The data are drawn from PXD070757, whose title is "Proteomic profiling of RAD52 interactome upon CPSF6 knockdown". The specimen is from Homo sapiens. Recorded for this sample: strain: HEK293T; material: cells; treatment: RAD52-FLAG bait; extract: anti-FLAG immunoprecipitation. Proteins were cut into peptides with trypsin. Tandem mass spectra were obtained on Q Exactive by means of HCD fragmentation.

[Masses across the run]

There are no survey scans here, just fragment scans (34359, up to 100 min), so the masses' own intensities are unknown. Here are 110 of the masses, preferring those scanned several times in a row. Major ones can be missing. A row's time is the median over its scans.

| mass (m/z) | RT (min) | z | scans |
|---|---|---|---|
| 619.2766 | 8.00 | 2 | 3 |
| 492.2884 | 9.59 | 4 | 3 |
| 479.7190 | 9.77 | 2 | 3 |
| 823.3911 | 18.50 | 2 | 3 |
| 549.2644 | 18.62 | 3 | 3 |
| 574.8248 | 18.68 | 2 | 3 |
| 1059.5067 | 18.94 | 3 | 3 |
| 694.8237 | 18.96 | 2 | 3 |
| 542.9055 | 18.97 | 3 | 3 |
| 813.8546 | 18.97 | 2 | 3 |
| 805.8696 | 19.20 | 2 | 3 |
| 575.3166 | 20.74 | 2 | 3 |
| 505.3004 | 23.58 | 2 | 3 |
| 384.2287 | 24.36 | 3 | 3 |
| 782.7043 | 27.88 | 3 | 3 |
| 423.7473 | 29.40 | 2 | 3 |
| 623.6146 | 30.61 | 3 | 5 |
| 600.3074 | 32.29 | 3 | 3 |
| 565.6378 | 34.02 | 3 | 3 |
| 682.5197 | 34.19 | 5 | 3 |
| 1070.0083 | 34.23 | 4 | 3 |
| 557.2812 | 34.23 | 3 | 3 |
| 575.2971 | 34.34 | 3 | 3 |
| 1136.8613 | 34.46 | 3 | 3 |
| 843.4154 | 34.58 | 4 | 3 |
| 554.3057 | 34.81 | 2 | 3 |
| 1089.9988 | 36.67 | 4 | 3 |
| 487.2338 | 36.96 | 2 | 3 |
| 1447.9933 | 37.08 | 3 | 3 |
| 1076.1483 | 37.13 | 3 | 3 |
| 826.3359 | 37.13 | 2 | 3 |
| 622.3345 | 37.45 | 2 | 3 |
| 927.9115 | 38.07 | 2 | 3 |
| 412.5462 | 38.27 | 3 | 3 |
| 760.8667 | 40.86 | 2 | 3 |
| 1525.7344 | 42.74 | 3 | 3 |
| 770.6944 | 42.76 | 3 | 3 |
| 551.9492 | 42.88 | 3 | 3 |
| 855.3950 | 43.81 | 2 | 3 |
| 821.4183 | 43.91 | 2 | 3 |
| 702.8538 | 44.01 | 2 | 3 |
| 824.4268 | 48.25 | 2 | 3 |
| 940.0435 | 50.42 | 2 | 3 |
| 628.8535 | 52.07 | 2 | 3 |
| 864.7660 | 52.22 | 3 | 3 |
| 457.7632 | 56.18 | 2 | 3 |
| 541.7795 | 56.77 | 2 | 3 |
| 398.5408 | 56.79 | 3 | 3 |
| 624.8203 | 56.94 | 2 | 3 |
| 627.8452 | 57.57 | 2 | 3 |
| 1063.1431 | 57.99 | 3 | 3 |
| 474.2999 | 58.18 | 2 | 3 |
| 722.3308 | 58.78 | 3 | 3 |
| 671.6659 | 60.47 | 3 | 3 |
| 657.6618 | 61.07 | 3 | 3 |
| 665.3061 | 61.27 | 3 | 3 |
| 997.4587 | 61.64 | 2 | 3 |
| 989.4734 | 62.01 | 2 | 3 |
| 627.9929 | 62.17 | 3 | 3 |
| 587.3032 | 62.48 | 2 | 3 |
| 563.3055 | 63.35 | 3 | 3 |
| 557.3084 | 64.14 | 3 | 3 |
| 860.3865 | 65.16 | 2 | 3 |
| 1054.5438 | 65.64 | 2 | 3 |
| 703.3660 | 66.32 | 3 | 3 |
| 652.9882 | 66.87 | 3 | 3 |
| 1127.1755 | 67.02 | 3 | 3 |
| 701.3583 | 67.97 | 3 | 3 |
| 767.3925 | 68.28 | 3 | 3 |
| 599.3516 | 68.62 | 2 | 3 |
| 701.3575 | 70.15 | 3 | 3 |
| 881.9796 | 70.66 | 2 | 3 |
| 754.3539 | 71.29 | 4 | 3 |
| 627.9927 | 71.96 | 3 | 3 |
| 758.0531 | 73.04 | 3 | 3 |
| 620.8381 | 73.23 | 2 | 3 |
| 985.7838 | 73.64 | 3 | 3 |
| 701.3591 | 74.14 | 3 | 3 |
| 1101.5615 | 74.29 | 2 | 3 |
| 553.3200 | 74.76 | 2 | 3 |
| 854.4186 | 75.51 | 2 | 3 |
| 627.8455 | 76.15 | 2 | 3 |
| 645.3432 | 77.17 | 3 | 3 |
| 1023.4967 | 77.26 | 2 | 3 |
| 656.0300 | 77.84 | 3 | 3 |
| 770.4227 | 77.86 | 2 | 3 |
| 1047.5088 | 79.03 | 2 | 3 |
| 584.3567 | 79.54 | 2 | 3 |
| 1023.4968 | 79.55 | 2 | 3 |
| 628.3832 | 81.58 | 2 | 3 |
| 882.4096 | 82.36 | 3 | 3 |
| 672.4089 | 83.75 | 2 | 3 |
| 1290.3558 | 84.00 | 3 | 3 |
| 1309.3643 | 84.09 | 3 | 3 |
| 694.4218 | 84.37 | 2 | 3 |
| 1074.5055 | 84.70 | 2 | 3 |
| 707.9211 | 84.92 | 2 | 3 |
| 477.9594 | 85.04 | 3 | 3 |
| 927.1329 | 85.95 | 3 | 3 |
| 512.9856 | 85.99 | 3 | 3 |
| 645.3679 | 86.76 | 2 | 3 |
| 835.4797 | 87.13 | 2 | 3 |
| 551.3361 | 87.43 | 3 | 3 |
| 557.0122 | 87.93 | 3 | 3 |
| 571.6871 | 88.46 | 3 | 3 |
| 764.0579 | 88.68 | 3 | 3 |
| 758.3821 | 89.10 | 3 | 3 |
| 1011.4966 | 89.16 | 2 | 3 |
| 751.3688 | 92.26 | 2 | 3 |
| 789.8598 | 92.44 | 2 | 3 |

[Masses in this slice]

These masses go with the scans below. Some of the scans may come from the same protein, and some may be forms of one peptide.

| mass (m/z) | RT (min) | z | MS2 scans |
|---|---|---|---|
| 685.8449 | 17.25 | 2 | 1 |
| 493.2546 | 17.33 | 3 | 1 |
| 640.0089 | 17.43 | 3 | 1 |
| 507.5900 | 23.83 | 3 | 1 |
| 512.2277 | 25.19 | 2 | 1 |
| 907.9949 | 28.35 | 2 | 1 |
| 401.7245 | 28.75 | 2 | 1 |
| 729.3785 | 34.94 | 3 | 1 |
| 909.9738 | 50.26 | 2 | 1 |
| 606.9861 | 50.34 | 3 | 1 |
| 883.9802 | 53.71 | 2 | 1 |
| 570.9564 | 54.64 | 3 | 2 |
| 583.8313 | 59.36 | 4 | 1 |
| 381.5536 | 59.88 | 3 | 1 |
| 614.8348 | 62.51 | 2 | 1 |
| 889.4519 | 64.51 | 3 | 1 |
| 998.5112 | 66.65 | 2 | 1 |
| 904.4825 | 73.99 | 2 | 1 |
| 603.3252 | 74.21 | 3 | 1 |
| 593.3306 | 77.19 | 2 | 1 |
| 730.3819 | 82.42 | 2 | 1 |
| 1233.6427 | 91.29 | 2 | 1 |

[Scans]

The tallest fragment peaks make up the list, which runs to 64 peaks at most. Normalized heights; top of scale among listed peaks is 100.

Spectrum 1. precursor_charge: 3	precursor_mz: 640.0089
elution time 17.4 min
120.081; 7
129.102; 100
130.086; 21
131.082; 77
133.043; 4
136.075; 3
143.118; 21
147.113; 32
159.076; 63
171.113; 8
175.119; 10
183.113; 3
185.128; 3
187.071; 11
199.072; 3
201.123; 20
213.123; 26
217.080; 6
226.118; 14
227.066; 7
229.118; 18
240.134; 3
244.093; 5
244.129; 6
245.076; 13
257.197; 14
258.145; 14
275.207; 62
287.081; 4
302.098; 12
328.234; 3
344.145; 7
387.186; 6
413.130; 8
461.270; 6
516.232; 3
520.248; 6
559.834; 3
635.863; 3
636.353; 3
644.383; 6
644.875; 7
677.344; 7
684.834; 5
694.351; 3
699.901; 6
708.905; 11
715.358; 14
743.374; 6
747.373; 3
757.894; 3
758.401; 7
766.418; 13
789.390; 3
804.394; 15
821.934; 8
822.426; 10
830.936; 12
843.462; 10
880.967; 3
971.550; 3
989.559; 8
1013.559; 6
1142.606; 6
Rank 1: SIGEKTEASLVWFTPPR
Posterior probability: 0.80
From: DNA polymerase subunit gamma-2 (POLG2, Q9UHN1), if the peptide is right
Peak labels: {"120.081": "imm(F)", "175.119": "y1", "183.113": "b2-H2O", "201.123": "b2", "240.134": "b3-H2O", "258.145": "b3", "387.186": "b4", "766.418": "y13^2", "821.934": "y14-H2O^2", "822.426": "y14-NH3^2", "830.936": "y14^2"}

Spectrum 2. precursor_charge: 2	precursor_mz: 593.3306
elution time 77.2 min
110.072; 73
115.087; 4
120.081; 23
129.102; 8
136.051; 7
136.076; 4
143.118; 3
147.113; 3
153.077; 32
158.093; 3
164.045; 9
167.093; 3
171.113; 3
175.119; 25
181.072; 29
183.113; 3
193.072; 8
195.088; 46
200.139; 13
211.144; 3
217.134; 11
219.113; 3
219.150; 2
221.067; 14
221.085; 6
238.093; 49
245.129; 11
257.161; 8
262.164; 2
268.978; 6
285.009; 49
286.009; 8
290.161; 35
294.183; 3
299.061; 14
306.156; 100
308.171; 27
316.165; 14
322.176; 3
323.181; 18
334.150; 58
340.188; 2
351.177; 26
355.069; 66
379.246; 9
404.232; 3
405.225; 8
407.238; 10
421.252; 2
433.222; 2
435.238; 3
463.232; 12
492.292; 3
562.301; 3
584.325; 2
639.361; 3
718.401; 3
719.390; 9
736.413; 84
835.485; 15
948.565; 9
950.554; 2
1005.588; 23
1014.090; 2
Rank 1: (carb)-HGLVPFAFVR
Posterior probability: 0.85
From: Serine/arginine-rich splicing factor 9 (SRSF9, Q13242)
Peak labels: {"110.072": "imm(H)", "120.081": "imm(F)", "143.118": "internal GL-CO", "153.077": "a1", "158.093": "y1-NH3", "171.113": "internal GL", "175.119": "y1", "181.072": "b1", "217.134": "internal PF-CO", "219.113": "internal FA", "238.093": "b2", "245.129": "internal PF", "257.161": "y2-NH3", "316.165": "internal PFA", "323.181": "a3", "351.177": "b3", "404.232": "y3-NH3", "421.252": "y3", "463.232": "internal PFAF", "492.292": "y4", "562.301": "internal PFAFV", "584.325": "p-H2O^2", "639.361": "y5", "719.390": "y6-NH3", "736.413": "y6", "835.485": "y7", "948.565": "y8", "1005.588": "y9"}

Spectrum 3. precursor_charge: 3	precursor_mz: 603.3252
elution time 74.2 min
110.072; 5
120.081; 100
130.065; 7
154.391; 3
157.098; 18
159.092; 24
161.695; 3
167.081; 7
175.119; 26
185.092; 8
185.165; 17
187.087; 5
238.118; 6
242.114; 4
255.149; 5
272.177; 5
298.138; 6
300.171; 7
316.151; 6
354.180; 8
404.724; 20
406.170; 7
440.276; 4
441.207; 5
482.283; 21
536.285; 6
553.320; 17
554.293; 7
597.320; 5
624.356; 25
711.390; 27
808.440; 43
Rank 1: SPGAQLWLFPSAAGLHR
Posterior probability: 0.99
From: E3 ISG15--protein ligase HERC5 (HERC5, Q9UII4)
Peak labels: {"110.072": "imm(H)", "120.081": "imm(F)", "157.098": "a2", "159.092": "imm(W)", "167.081": "b2-H2O", "175.119": "y1", "185.092": "b2", "242.114": "b3", "272.177": "internal LW-CO", "300.171": "internal LW", "404.724": "y8^2", "441.207": "b5", "482.283": "y4", "536.285": "b6-H2O", "553.320": "y5", "554.293": "b6", "597.320": "p-H2O^3", "624.356": "y6", "711.390": "y7", "808.440": "y8"}

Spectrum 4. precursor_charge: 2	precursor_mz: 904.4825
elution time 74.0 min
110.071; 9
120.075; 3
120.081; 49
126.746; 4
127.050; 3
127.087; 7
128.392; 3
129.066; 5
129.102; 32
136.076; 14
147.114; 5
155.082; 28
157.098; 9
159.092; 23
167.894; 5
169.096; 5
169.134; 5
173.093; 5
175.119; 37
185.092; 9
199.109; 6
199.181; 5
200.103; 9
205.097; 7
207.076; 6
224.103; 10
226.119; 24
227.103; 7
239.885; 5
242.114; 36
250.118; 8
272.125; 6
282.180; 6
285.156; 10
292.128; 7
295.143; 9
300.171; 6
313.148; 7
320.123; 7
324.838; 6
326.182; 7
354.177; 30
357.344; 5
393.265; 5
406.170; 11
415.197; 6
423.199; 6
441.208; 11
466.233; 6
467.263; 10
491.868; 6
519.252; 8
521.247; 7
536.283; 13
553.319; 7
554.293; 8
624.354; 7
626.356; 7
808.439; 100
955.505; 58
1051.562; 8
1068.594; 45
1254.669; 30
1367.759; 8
The same neutral mass as scan 3, in a different charge state and at about the same time. Shared peaks include scan 3's b2, b3, b5, b6, y1, y5, y6 and y8.
Rank 1: SPGAQLWLFPSAAGLHR
Posterior probability: 0.99
From: E3 ISG15--protein ligase HERC5 (HERC5, Q9UII4)
Peak labels: {"110.071": "imm(H)", "120.081": "imm(F)", "127.087": "internal PG-CO", "129.066": "internal GA", "155.082": "internal PG", "157.098": "a2", "159.092": "imm(W)", "175.119": "y1", "185.092": "b2", "200.103": "internal AQ", "224.103": "b3-H2O", "226.119": "internal PGA", "242.114": "b3", "285.156": "a4", "295.143": "b4-H2O", "300.171": "internal LW", "313.148": "b4", "354.177": "internal PGAQ", "423.199": "b5-H2O", "441.208": "b5", "467.263": "internal PGAQL", "536.283": "b6-H2O", "553.319": "y5", "554.293": "b6", "624.354": "y6", "808.439": "y8", "955.505": "y9", "1051.562": "y10-NH3", "1068.594": "y10", "1254.669": "y11", "1367.759": "y12"}

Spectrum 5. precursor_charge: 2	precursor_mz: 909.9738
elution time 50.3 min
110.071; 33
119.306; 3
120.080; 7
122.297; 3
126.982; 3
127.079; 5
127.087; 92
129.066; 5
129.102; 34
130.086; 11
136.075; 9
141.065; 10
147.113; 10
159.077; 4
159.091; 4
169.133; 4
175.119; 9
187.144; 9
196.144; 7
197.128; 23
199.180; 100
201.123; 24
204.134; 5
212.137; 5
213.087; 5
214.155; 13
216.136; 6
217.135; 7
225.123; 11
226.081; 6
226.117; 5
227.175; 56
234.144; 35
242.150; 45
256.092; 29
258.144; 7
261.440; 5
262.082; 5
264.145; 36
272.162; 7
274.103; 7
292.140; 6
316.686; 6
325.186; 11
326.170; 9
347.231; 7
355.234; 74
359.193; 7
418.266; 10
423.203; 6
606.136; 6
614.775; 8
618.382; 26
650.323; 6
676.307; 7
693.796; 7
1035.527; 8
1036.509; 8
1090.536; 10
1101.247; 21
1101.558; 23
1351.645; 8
Rank 1: IIQITC(cam)GDYHSLALSK
Posterior probability: 0.99
From: E3 ISG15--protein ligase HERC5 (HERC5, Q9UII4)
Peak labels: {"110.071": "imm(H)", "129.102": "y1-H2O", "130.086": "y1-NH3", "136.075": "imm(Y)", "147.113": "y1", "199.180": "a2", "201.123": "internal SL", "214.155": "internal IQ-CO", "216.136": "y2-H2O", "227.175": "b2", "234.144": "y2", "242.150": "internal IQ", "272.162": "internal SLA", "347.231": "y3", "355.234": "b3", "418.266": "y4", "618.382": "y6"}

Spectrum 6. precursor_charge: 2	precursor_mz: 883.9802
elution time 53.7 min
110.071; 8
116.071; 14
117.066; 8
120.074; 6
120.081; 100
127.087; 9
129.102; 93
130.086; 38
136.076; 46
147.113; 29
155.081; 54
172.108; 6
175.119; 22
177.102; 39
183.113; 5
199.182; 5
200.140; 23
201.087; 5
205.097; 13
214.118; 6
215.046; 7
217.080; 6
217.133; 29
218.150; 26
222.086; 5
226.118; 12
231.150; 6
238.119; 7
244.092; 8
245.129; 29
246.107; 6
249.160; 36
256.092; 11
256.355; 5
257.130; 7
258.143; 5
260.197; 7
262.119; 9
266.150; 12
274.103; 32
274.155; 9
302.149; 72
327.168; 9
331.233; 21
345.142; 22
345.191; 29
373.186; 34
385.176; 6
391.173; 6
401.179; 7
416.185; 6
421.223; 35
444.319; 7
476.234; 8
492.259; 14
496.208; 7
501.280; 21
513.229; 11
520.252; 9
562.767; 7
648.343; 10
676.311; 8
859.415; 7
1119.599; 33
Rank 1: FPGFAKPGTEQYLLAK
Posterior probability: 0.98
From: Sorting nexin-9 (SNX9, Q9Y5X1)
Peak labels: {"120.081": "imm(F)", "129.102": "y1-H2O", "130.086": "y1-NH3", "136.076": "imm(Y)", "147.113": "y1", "200.140": "y2-H2O", "217.133": "a2", "218.150": "y2", "245.129": "b2", "274.155": "a3", "302.149": "b3", "331.233": "y3", "373.186": "internal PGFA", "444.319": "y4", "492.259": "a5", "501.280": "internal PGFAK", "513.229": "internal PGTEQ", "520.252": "b5", "648.343": "b6", "1119.599": "y10"}

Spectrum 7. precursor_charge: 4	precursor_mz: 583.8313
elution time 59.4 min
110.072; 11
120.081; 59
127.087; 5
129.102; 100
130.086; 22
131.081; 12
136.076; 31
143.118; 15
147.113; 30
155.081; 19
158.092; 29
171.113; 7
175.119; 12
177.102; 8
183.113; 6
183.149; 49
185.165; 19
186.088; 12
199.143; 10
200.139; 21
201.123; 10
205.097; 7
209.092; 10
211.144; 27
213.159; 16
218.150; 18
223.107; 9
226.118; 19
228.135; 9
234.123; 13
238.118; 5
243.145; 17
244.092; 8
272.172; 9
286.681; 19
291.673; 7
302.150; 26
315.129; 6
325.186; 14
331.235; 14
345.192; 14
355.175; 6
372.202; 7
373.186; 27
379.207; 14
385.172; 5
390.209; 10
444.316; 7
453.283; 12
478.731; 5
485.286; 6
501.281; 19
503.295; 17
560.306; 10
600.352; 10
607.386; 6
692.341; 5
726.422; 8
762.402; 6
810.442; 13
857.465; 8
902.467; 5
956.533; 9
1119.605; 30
Against scan 6, this peptide measures about 565.35 Da heavier. Shared peaks include scan 6's y1, y2, y3, y4 and y10.
Rank 1: IPLNKFPGFAKPGTEQYLLAK
Posterior probability: 0.90
From: Sorting nexin-9 (SNX9, Q9Y5X1)
Peak labels: {"120.081": "imm(F)", "129.102": "y1-H2O", "130.086": "y1-NH3", "136.076": "imm(Y)", "147.113": "y1", "183.149": "a2", "200.139": "y2-H2O", "201.123": "y2-NH3", "211.144": "b2", "218.150": "y2", "302.150": "internal FPG", "325.186": "internal PLN", "331.235": "y3", "373.186": "internal PGFA", "385.172": "internal PGTE", "444.316": "y4", "453.283": "internal PLNK", "501.281": "internal PGFAK", "503.295": "internal LNKF", "560.306": "y10^2", "600.352": "internal PLNKF", "607.386": "y5", "810.442": "y15^2", "1119.605": "y10"}

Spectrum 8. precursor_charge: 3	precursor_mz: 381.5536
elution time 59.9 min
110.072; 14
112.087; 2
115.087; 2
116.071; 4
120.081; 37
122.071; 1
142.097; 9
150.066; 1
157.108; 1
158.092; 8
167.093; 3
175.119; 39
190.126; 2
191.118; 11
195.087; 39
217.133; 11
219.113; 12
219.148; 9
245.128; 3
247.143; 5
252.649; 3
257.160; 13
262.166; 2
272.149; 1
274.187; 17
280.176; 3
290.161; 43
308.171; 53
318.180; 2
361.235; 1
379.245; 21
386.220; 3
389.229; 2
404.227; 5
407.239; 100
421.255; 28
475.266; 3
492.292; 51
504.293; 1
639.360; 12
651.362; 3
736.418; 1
Relative to scan 2, this peptide measures about 43.01 Da lighter. Shared peaks include that scan's y1, y3, y4, y5 and y6. Shifted by that mass: scan 2's b2 to 195.087, b3 to 308.171.
Rank 1: HGLVPFAFVR
Posterior probability: 0.99
From: Serine/arginine-rich splicing factor 9 (SRSF9, Q13242)
Peak labels: {"110.072": "imm(H)", "112.087": "imm(R-NH3)", "120.081": "imm(F)", "157.108": "y1-H2O", "158.092": "y1-NH3", "167.093": "a2", "175.119": "y1", "191.118": "internal FA-CO", "195.087": "b2", "217.133": "internal PF-CO", "219.113": "internal FA", "219.148": "internal FV-CO", "245.128": "internal PF", "247.143": "internal FV", "252.649": "b5^2", "257.160": "y2-NH3", "274.187": "y2", "280.176": "a3", "290.161": "b3-H2O", "308.171": "b3", "318.180": "internal AFV", "379.245": "a4", "389.229": "b4-H2O", "404.227": "y3-NH3", "407.239": "b4", "421.255": "y3", "475.266": "y4-NH3", "492.292": "y4", "504.293": "b5", "639.360": "y5", "651.362": "b6", "736.418": "y6"}

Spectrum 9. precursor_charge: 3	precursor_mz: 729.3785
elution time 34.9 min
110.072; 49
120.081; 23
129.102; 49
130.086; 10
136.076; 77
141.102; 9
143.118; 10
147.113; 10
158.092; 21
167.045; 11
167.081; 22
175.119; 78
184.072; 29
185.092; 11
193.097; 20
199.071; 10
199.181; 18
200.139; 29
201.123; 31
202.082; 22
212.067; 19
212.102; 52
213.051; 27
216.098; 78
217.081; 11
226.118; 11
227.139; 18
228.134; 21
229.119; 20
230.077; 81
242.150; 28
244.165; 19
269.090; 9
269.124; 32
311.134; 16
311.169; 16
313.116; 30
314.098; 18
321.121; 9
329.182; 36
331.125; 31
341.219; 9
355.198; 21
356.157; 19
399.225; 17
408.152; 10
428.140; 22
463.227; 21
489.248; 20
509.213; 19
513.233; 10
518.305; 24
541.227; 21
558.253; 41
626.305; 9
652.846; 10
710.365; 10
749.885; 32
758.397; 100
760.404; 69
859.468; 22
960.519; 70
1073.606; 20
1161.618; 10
Rank 1: NDTNLIPNGSSITVNQTNKR
Posterior probability: 0.99
From: E3 ISG15--protein ligase HERC5 (HERC5, Q9UII4)
Peak labels: {"158.092": "y1-NH3", "175.119": "y1", "199.071": "internal DT-H2O", "200.139": "internal NL-CO", "201.123": "internal SI", "202.082": "a2", "212.067": "b2-H2O", "212.102": "internal PN", "213.051": "b2-NH3", "216.098": "internal TN", "217.081": "internal DT", "228.134": "internal NL", "230.077": "b2", "269.124": "internal PNG", "311.169": "internal TNL-H2O", "313.116": "b3-H2O", "314.098": "b3-NH3", "329.182": "internal TNL", "331.125": "b3", "341.219": "internal NLI", "356.157": "internal PNGS", "428.140": "b4-NH3", "518.305": "y4", "541.227": "b5-NH3", "558.253": "b5", "652.846": "y12^2", "749.885": "y14-NH3^2", "758.397": "y14^2", "760.404": "y6", "859.468": "y7", "960.519": "y8", "1073.606": "y9"}

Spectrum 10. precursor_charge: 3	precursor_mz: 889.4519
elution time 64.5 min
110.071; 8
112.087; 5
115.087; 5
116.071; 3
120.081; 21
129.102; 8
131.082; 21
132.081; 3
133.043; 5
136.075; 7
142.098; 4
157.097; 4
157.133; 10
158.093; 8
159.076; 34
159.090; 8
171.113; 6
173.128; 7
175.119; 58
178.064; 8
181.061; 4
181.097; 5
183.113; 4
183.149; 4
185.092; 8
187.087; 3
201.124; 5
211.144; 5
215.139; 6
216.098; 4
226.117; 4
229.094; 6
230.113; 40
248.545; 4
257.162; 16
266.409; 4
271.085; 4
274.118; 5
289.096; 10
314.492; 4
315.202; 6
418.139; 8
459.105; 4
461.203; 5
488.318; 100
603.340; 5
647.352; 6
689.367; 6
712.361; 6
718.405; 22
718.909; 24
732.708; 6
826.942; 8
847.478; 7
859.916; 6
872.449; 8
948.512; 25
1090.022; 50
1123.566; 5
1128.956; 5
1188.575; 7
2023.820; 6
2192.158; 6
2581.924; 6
Rank 1: SAAIEEERESEFALRPTFDLTVR
Posterior probability: 0.90
From: E3 ISG15--protein ligase HERC5 (HERC5, Q9UII4)
Peak labels: {"112.087": "imm(R-NH3)", "120.081": "imm(F)", "131.082": "a2", "158.093": "y1-NH3", "159.076": "b2", "173.128": "internal TV-CO", "175.119": "y1", "183.113": "internal TV-H2O", "201.124": "internal TV", "215.139": "internal LT", "230.113": "b3", "257.162": "y2-NH3", "461.203": "internal PTFD", "488.318": "y4", "603.340": "y5", "718.405": "y12^2", "718.909": "y12^2 isotope", "859.916": "b15^2", "948.512": "y8", "1090.022": "b19^2", "1188.575": "b21-NH3^2"}

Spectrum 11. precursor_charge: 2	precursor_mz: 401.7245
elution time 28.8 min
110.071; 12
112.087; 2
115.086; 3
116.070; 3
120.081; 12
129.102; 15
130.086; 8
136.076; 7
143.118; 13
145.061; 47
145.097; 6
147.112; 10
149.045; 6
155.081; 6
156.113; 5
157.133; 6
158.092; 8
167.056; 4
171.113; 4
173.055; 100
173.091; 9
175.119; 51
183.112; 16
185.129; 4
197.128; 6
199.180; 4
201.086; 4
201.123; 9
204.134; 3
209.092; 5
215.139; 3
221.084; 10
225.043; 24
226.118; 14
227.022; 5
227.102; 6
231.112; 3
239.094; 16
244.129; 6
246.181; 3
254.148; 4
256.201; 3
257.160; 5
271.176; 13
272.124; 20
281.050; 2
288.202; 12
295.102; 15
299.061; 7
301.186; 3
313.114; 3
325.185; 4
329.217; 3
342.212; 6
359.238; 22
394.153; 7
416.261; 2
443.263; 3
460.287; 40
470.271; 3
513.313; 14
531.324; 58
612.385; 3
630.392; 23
Rank 1: (carb)-EVATAIR
Posterior probability: 0.90
From: Small ribosomal subunit protein uS5 (RPS2, P15880)
Peak labels: {"112.087": "imm(R-NH3)", "143.118": "internal VA-CO", "145.061": "a1", "145.097": "internal AT-CO", "155.081": "internal AT-H2O", "157.133": "internal AI-CO", "158.092": "y1-NH3", "171.113": "internal VA", "173.055": "b1", "173.091": "internal AT", "175.119": "y1", "185.129": "internal AI", "244.129": "a2", "257.160": "y5-H2O^2", "271.176": "y2-NH3", "272.124": "b2", "288.202": "y2", "342.212": "y3-NH3", "359.238": "y3", "443.263": "y4-NH3", "460.287": "y4", "513.313": "y5-H2O", "531.324": "y5", "612.385": "y6-H2O", "630.392": "y6"}

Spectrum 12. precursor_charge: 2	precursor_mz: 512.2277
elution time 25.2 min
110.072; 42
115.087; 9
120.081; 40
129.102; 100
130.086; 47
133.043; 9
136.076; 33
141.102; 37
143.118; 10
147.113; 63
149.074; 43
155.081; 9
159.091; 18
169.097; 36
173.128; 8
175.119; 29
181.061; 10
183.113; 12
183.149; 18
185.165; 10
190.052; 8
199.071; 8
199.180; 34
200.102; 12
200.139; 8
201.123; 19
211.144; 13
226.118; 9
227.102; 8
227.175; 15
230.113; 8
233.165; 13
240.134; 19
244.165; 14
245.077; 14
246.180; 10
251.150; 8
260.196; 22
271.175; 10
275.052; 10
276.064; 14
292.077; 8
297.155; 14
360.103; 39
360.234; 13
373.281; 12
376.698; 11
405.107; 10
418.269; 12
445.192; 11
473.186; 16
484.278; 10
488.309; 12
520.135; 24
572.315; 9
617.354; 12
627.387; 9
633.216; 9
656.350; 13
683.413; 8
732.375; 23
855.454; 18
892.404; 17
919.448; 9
Rank 1: MC(cam)DEDIIK
Posterior probability: 0.99
From: E3 ISG15--protein ligase HERC5 (HERC5, Q9UII4)
Peak labels: {"129.102": "y1-H2O", "130.086": "y1-NH3", "133.043": "imm(C(cam))", "147.113": "y1", "260.196": "y2", "292.077": "b2", "373.281": "y3", "488.309": "y4", "617.354": "y5", "732.375": "y6", "892.404": "y7"}

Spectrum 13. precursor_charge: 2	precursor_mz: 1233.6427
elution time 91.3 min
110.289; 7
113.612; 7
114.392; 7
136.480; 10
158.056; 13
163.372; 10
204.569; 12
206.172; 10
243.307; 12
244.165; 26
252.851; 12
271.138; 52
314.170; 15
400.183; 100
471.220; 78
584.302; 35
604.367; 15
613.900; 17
Rank 1: (carb)-NLEALALDLMEPEQAVDLTLPK
Posterior probability: 0.40
From: X-ray repair cross-complementing protein 6 (XRCC6, P12956), if the peptide is right
Peak labels: {"158.056": "b1", "244.165": "y2", "271.138": "b2", "314.170": "internal LEA", "400.183": "b3", "471.220": "b4", "584.302": "b5"}

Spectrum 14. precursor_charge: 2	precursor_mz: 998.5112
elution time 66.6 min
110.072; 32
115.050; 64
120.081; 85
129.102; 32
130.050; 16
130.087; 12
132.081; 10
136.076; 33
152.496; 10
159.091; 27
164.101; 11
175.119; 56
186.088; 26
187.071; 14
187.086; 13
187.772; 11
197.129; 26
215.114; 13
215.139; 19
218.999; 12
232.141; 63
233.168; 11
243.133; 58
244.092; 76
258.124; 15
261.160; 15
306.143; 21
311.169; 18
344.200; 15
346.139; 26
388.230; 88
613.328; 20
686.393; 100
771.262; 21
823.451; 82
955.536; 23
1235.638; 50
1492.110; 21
Rank 1: GGELFAWGQNLHGQLGVGR
Posterior probability: 0.90
From: E3 ISG15--protein ligase HERC5 (HERC5, Q9UII4)
Peak labels: {"110.072": "imm(H)", "115.050": "b2", "120.081": "imm(F)", "159.091": "imm(W)", "175.119": "y1", "186.088": "internal GQ", "187.071": "internal GE", "215.114": "y2-NH3", "215.139": "internal EL-CO", "232.141": "y2", "243.133": "internal EL", "244.092": "b3", "258.124": "internal AW", "261.160": "internal LF", "388.230": "y4", "686.393": "y7", "823.451": "y8"}

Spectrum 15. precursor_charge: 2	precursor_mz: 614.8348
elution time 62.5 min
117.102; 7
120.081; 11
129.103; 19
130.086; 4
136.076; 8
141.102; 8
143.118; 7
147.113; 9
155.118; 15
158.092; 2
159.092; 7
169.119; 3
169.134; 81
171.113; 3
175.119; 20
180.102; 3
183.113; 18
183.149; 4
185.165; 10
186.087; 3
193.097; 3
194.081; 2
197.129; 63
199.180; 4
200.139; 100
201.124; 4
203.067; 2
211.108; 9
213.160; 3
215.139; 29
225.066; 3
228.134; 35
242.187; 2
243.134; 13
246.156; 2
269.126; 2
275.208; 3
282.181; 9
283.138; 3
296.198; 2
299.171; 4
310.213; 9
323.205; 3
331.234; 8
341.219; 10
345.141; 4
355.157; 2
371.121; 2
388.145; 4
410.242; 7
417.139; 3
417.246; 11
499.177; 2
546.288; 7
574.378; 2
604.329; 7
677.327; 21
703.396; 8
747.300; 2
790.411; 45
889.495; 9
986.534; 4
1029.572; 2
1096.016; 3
Rank 1: LEPVIMELER
Posterior probability: 0.99
From: 6-phosphofructo-2-kinase/fructose-2,6-bisphosphatase 3 (PFKFB3, Q16875) (or a close relative)
Peak labels: {"158.092": "y1-NH3", "175.119": "y1", "215.139": "a2", "243.134": "b2", "310.213": "internal PVI", "417.246": "y3", "546.288": "y4", "677.327": "y5", "790.411": "y6", "986.534": "y8"}

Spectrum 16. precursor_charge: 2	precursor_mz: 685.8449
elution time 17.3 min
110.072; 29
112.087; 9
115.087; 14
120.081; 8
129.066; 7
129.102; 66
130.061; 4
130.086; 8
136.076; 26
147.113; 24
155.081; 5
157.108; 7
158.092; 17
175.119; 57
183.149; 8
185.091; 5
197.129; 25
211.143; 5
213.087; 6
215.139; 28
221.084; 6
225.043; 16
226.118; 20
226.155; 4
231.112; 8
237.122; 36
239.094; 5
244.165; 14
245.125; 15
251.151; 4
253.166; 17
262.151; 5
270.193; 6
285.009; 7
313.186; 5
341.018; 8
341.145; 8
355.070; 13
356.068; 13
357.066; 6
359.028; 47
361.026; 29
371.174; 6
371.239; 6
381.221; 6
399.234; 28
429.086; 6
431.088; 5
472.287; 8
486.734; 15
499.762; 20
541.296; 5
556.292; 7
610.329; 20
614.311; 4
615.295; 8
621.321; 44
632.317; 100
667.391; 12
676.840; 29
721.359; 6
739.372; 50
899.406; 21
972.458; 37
Rank 1: EIRPQDC(cam)PISR
Posterior probability: 0.99
From: tRNA (cytidine(32)/guanosine(34)-2'-O)-methyltransferase (FTSJ1, Q9UET6)
Peak labels: {"112.087": "imm(R-NH3)", "157.108": "y1-H2O", "158.092": "y1-NH3", "175.119": "y1", "183.149": "internal PI-CO", "211.143": "internal PI", "215.139": "a2", "226.118": "internal PQ", "245.125": "y2-NH3", "262.151": "y2", "270.193": "internal IR", "341.145": "internal PQD", "371.174": "internal C(cam)PI", "371.239": "a3", "381.221": "b3-H2O", "399.234": "b3", "472.287": "y4", "486.734": "y8^2", "614.311": "y5-H2O", "615.295": "y5-NH3", "621.321": "y10^2", "632.317": "y5", "676.840": "p-H2O^2", "721.359": "b6-H2O", "739.372": "b6", "899.406": "b7", "972.458": "y8"}

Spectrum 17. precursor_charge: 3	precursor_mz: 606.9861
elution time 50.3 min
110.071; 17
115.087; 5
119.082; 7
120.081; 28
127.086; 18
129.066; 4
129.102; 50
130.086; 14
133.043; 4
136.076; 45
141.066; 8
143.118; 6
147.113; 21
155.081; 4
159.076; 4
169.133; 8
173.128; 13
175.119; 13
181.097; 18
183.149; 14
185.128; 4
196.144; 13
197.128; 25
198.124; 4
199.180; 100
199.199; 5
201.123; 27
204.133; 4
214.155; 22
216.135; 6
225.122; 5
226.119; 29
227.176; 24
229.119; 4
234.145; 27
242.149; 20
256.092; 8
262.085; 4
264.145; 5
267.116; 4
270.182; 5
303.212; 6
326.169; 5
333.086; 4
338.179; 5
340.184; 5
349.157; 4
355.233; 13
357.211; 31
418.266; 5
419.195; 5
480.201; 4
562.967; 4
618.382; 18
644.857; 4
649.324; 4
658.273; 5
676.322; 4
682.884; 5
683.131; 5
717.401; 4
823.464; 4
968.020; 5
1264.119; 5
Same neutral mass as scan 5, in a different charge state and at about the same time. Shared peaks include that scan's b2, b3, y1, y2, y4 and y6.
Rank 1: IIQITC(cam)GDYHSLALSK
Posterior probability: 0.90
From: E3 ISG15--protein ligase HERC5 (HERC5, Q9UII4)
Peak labels: {"110.071": "imm(H)", "129.102": "y1-H2O", "130.086": "y1-NH3", "133.043": "imm(C(cam))", "136.076": "imm(Y)", "147.113": "y1", "185.128": "internal LA", "199.180": "a2", "201.123": "y4-NH3^2", "214.155": "internal IQ-CO", "216.135": "y2-H2O", "227.176": "b2", "234.145": "y2", "242.149": "internal IQ", "262.085": "internal TC(cam)", "333.086": "internal C(cam)GD", "338.179": "internal HSL", "355.233": "b3", "418.266": "y4", "618.382": "y6", "676.322": "y12^2"}

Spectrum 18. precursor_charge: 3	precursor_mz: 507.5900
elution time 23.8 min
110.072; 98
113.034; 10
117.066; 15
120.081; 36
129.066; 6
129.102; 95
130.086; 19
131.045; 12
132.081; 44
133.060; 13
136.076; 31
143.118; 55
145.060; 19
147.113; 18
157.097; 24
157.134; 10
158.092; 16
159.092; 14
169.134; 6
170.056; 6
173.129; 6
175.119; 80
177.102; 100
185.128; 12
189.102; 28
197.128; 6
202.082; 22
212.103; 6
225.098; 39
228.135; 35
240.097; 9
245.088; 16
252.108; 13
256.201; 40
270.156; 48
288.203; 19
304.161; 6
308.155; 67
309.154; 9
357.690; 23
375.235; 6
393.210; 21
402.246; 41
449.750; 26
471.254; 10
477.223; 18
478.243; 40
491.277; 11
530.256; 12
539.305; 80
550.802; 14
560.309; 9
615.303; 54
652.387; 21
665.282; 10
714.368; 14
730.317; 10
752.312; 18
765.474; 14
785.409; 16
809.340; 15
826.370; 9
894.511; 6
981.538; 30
Rank 1: (carb)-SGGASHSELIHNLR
Posterior probability: 0.90
From: Protein-L-isoaspartate(D-aspartate) O-methyltransferase (PCMT1, P22061)
Peak labels: {"110.072": "imm(H)", "131.045": "b1", "158.092": "y1-NH3", "170.056": "b2-H2O", "175.119": "y1", "245.088": "b3", "270.156": "y4^2", "288.203": "y2", "402.246": "y3", "491.277": "y8^2", "539.305": "y4", "550.802": "y9-H2O^2", "652.387": "y5", "765.474": "y6", "894.511": "y7", "981.538": "y8"}

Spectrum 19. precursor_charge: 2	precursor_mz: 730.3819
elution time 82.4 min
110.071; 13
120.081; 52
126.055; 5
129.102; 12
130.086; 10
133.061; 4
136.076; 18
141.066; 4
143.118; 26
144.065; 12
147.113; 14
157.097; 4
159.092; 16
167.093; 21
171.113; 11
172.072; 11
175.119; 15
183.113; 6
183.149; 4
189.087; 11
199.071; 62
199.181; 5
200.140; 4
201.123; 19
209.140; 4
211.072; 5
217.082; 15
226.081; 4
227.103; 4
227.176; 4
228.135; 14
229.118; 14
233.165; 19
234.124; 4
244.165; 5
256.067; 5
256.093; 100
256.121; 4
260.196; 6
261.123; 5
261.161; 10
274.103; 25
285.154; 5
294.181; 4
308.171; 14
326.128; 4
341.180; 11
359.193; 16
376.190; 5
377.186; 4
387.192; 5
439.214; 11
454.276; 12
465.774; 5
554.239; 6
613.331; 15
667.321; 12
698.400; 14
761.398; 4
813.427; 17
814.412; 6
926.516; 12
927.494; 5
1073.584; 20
Rank 1: DTGIFLDLMH(cam)LK
Posterior probability: 0.75
From: X-ray repair cross-complementing protein 6 (XRCC6, P12956), if the peptide is right
Peak labels: {"110.071": "imm(H)", "120.081": "imm(F)", "129.102": "y1-H2O", "130.086": "y1-NH3", "143.118": "internal GI-CO", "147.113": "y1", "171.113": "internal GI", "189.087": "a2", "199.071": "b2-H2O", "201.123": "internal LD-CO", "217.082": "b2", "229.118": "internal LD", "233.165": "internal IF-CO", "256.093": "b3-H2O", "260.196": "y2", "261.161": "internal IF", "274.103": "b3", "308.171": "internal H(cam)L", "326.128": "internal MH(cam)", "439.214": "internal LMH(cam)", "454.276": "y3", "554.239": "internal DLMH(cam)", "698.400": "y5", "813.427": "y6", "926.516": "y7", "1073.584": "y8"}

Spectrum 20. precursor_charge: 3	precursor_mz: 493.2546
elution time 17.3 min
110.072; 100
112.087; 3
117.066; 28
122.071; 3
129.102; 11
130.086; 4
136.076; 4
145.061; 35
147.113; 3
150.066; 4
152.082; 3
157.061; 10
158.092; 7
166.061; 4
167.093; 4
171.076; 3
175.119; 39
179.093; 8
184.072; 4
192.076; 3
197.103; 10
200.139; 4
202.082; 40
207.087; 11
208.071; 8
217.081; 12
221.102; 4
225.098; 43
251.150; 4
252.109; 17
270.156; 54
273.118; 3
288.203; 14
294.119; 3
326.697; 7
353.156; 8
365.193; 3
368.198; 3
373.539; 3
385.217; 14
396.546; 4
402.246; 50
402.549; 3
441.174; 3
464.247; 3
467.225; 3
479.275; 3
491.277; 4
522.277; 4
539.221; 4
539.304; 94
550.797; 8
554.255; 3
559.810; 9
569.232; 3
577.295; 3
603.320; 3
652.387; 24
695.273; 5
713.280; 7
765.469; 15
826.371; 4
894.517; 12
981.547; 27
Against scan 18, this peptide measures about 43.01 Da lighter. Shared peaks include that scan's y3, y4, y4^2, y5, y6, y7, y8 and y8^2. Moved by the same mass: that scan's b3 to 202.082.
Rank 1: SGGASHSELIHNLR
Posterior probability: 0.99
From: Protein-L-isoaspartate(D-aspartate) O-methyltransferase (PCMT1, P22061)
Peak labels: {"110.072": "imm(H)", "112.087": "imm(R-NH3)", "117.066": "a2", "145.061": "b2", "158.092": "y1-NH3", "175.119": "y1", "184.072": "b3-H2O", "197.103": "internal SH-CO", "202.082": "b3", "207.087": "internal SH-H2O", "217.081": "internal SE", "225.098": "internal SH", "251.150": "internal IH", "252.109": "internal HN", "270.156": "y4^2", "273.118": "b4", "288.203": "y2", "326.697": "y5^2", "353.156": "internal GASH", "365.193": "internal IHN", "385.217": "y3-NH3", "402.246": "y3", "441.174": "internal SHSE", "464.247": "y13^3", "467.225": "internal HSEL", "491.277": "y8^2", "522.277": "y4-NH3", "539.304": "y4", "550.797": "y9-H2O^2", "559.810": "y9^2", "603.320": "y10^2", "652.387": "y5", "695.273": "b8-H2O", "713.280": "b8", "765.469": "y6", "826.371": "b9", "894.517": "y7", "981.547": "y8"}

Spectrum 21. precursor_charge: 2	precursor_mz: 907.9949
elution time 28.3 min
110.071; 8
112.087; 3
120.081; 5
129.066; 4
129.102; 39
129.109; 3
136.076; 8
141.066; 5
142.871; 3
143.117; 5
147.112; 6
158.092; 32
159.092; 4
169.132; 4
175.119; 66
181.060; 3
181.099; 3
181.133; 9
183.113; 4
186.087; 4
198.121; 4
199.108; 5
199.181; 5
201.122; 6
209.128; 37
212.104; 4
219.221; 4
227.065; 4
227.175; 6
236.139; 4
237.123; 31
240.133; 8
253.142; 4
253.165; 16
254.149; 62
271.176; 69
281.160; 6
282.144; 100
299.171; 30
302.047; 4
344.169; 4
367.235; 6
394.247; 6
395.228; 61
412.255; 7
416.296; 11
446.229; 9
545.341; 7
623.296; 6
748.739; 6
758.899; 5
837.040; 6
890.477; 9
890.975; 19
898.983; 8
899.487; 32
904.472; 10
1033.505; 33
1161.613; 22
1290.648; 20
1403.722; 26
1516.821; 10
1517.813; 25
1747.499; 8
Rank 1: (cam)-QIILEKEETEELKR
Posterior probability: 0.30
From: X-ray repair cross-complementing protein 6 (XRCC6, P12956), if the peptide is right
Peak labels: {"112.087": "imm(R-NH3)", "158.092": "a1", "175.119": "y1", "186.087": "b1", "199.181": "internal II-CO", "227.175": "internal II", "271.176": "a2", "281.160": "b2-H2O", "282.144": "b2-NH3", "299.171": "b2", "394.247": "b3-H2O", "395.228": "b3-NH3", "412.255": "b3", "416.296": "y3", "545.341": "y4", "898.983": "p-H2O^2", "899.487": "p-NH3^2", "904.472": "y7", "1033.505": "y8", "1161.613": "y9", "1290.648": "y10", "1403.722": "y11", "1516.821": "y12"}

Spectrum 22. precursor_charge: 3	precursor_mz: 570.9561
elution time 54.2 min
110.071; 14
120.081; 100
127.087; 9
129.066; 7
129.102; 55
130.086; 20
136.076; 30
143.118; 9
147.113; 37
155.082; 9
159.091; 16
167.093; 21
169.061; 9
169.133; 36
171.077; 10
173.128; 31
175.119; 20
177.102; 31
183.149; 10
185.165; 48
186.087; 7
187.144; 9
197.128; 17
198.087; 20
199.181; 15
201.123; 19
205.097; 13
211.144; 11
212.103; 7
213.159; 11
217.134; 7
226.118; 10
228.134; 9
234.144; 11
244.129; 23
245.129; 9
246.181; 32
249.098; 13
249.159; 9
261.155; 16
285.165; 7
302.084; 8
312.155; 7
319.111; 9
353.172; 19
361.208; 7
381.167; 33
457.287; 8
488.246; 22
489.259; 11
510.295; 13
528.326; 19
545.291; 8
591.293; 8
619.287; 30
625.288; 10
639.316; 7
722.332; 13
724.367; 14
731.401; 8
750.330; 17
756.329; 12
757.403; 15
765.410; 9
Rank 1: RTTEMMPVYLDLNK
Posterior probability: 0.99
From: E3 ISG15--protein ligase HERC5 (HERC5, Q9UII4)
Peak labels: {"129.102": "y1-H2O", "130.086": "y1-NH3", "136.076": "imm(Y)", "147.113": "y1", "244.129": "y2-NH3", "261.155": "y2", "488.246": "b4", "591.293": "a5", "619.287": "b5", "722.332": "a6", "750.330": "b6", "765.410": "y6"}

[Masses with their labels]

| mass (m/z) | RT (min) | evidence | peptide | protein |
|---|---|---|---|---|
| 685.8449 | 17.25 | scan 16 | EIRPQDC(cam)PISR | FTSJ1 |
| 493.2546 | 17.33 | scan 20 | SGGASHSELIHNLR | PCMT1 |
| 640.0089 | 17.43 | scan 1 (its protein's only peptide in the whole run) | SIGEKTEASLVWFTPPR (uncertain) | POLG2, if the peptide is right (rests on one peptide) |
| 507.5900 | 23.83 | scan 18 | (carb)-SGGASHSELIHNLR | PCMT1 |
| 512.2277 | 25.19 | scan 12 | MC(cam)DEDIIK | HERC5 |
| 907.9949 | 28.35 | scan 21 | (cam)-QIILEKEETEELKR (only a guess) | XRCC6, if the peptide is right |
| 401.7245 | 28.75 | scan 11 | (carb)-EVATAIR | RPS2 |
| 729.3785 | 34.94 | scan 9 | NDTNLIPNGSSITVNQTNKR | HERC5 |
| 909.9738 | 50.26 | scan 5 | IIQITC(cam)GDYHSLALSK | HERC5 |
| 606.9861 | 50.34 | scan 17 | IIQITC(cam)GDYHSLALSK | HERC5 |
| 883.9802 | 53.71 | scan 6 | FPGFAKPGTEQYLLAK | SNX9 |
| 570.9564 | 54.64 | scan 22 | RTTEMMPVYLDLNK | HERC5 |
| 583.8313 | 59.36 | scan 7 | IPLNKFPGFAKPGTEQYLLAK | SNX9 |
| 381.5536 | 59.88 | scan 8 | HGLVPFAFVR | SRSF9 |
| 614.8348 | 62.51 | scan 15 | LEPVIMELER | PFKFB3 (or a close relative) |
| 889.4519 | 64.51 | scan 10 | SAAIEEERESEFALRPTFDLTVR | HERC5 |
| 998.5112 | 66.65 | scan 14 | GGELFAWGQNLHGQLGVGR | HERC5 |
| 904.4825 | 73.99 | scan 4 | SPGAQLWLFPSAAGLHR | HERC5 |
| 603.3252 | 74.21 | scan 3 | SPGAQLWLFPSAAGLHR | HERC5 |
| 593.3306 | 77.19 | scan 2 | (carb)-HGLVPFAFVR | SRSF9 |
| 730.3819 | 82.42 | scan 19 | DTGIFLDLMH(cam)LK (uncertain) | XRCC6, if the peptide is right |
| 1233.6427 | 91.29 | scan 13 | (carb)-NLEALALDLMEPEQAVDLTLPK (only a guess) | XRCC6, if the peptide is right |

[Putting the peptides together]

- Scans 3, 4, 5, 9, 10, 12, 14, 17 and 22: 7 peptides of E3 ISG15--protein ligase HERC5 (HERC5, Q9UII4). These scans cover residues 28-44, 140-174, 434-447, 664-686, 843-862 and 891-898 of its 1024 residues.
- Scans 6 and 7: 2 peptides of Sorting nexin-9 (SNX9, Q9Y5X1). These scans cover residues 203-223 of its 595 residues.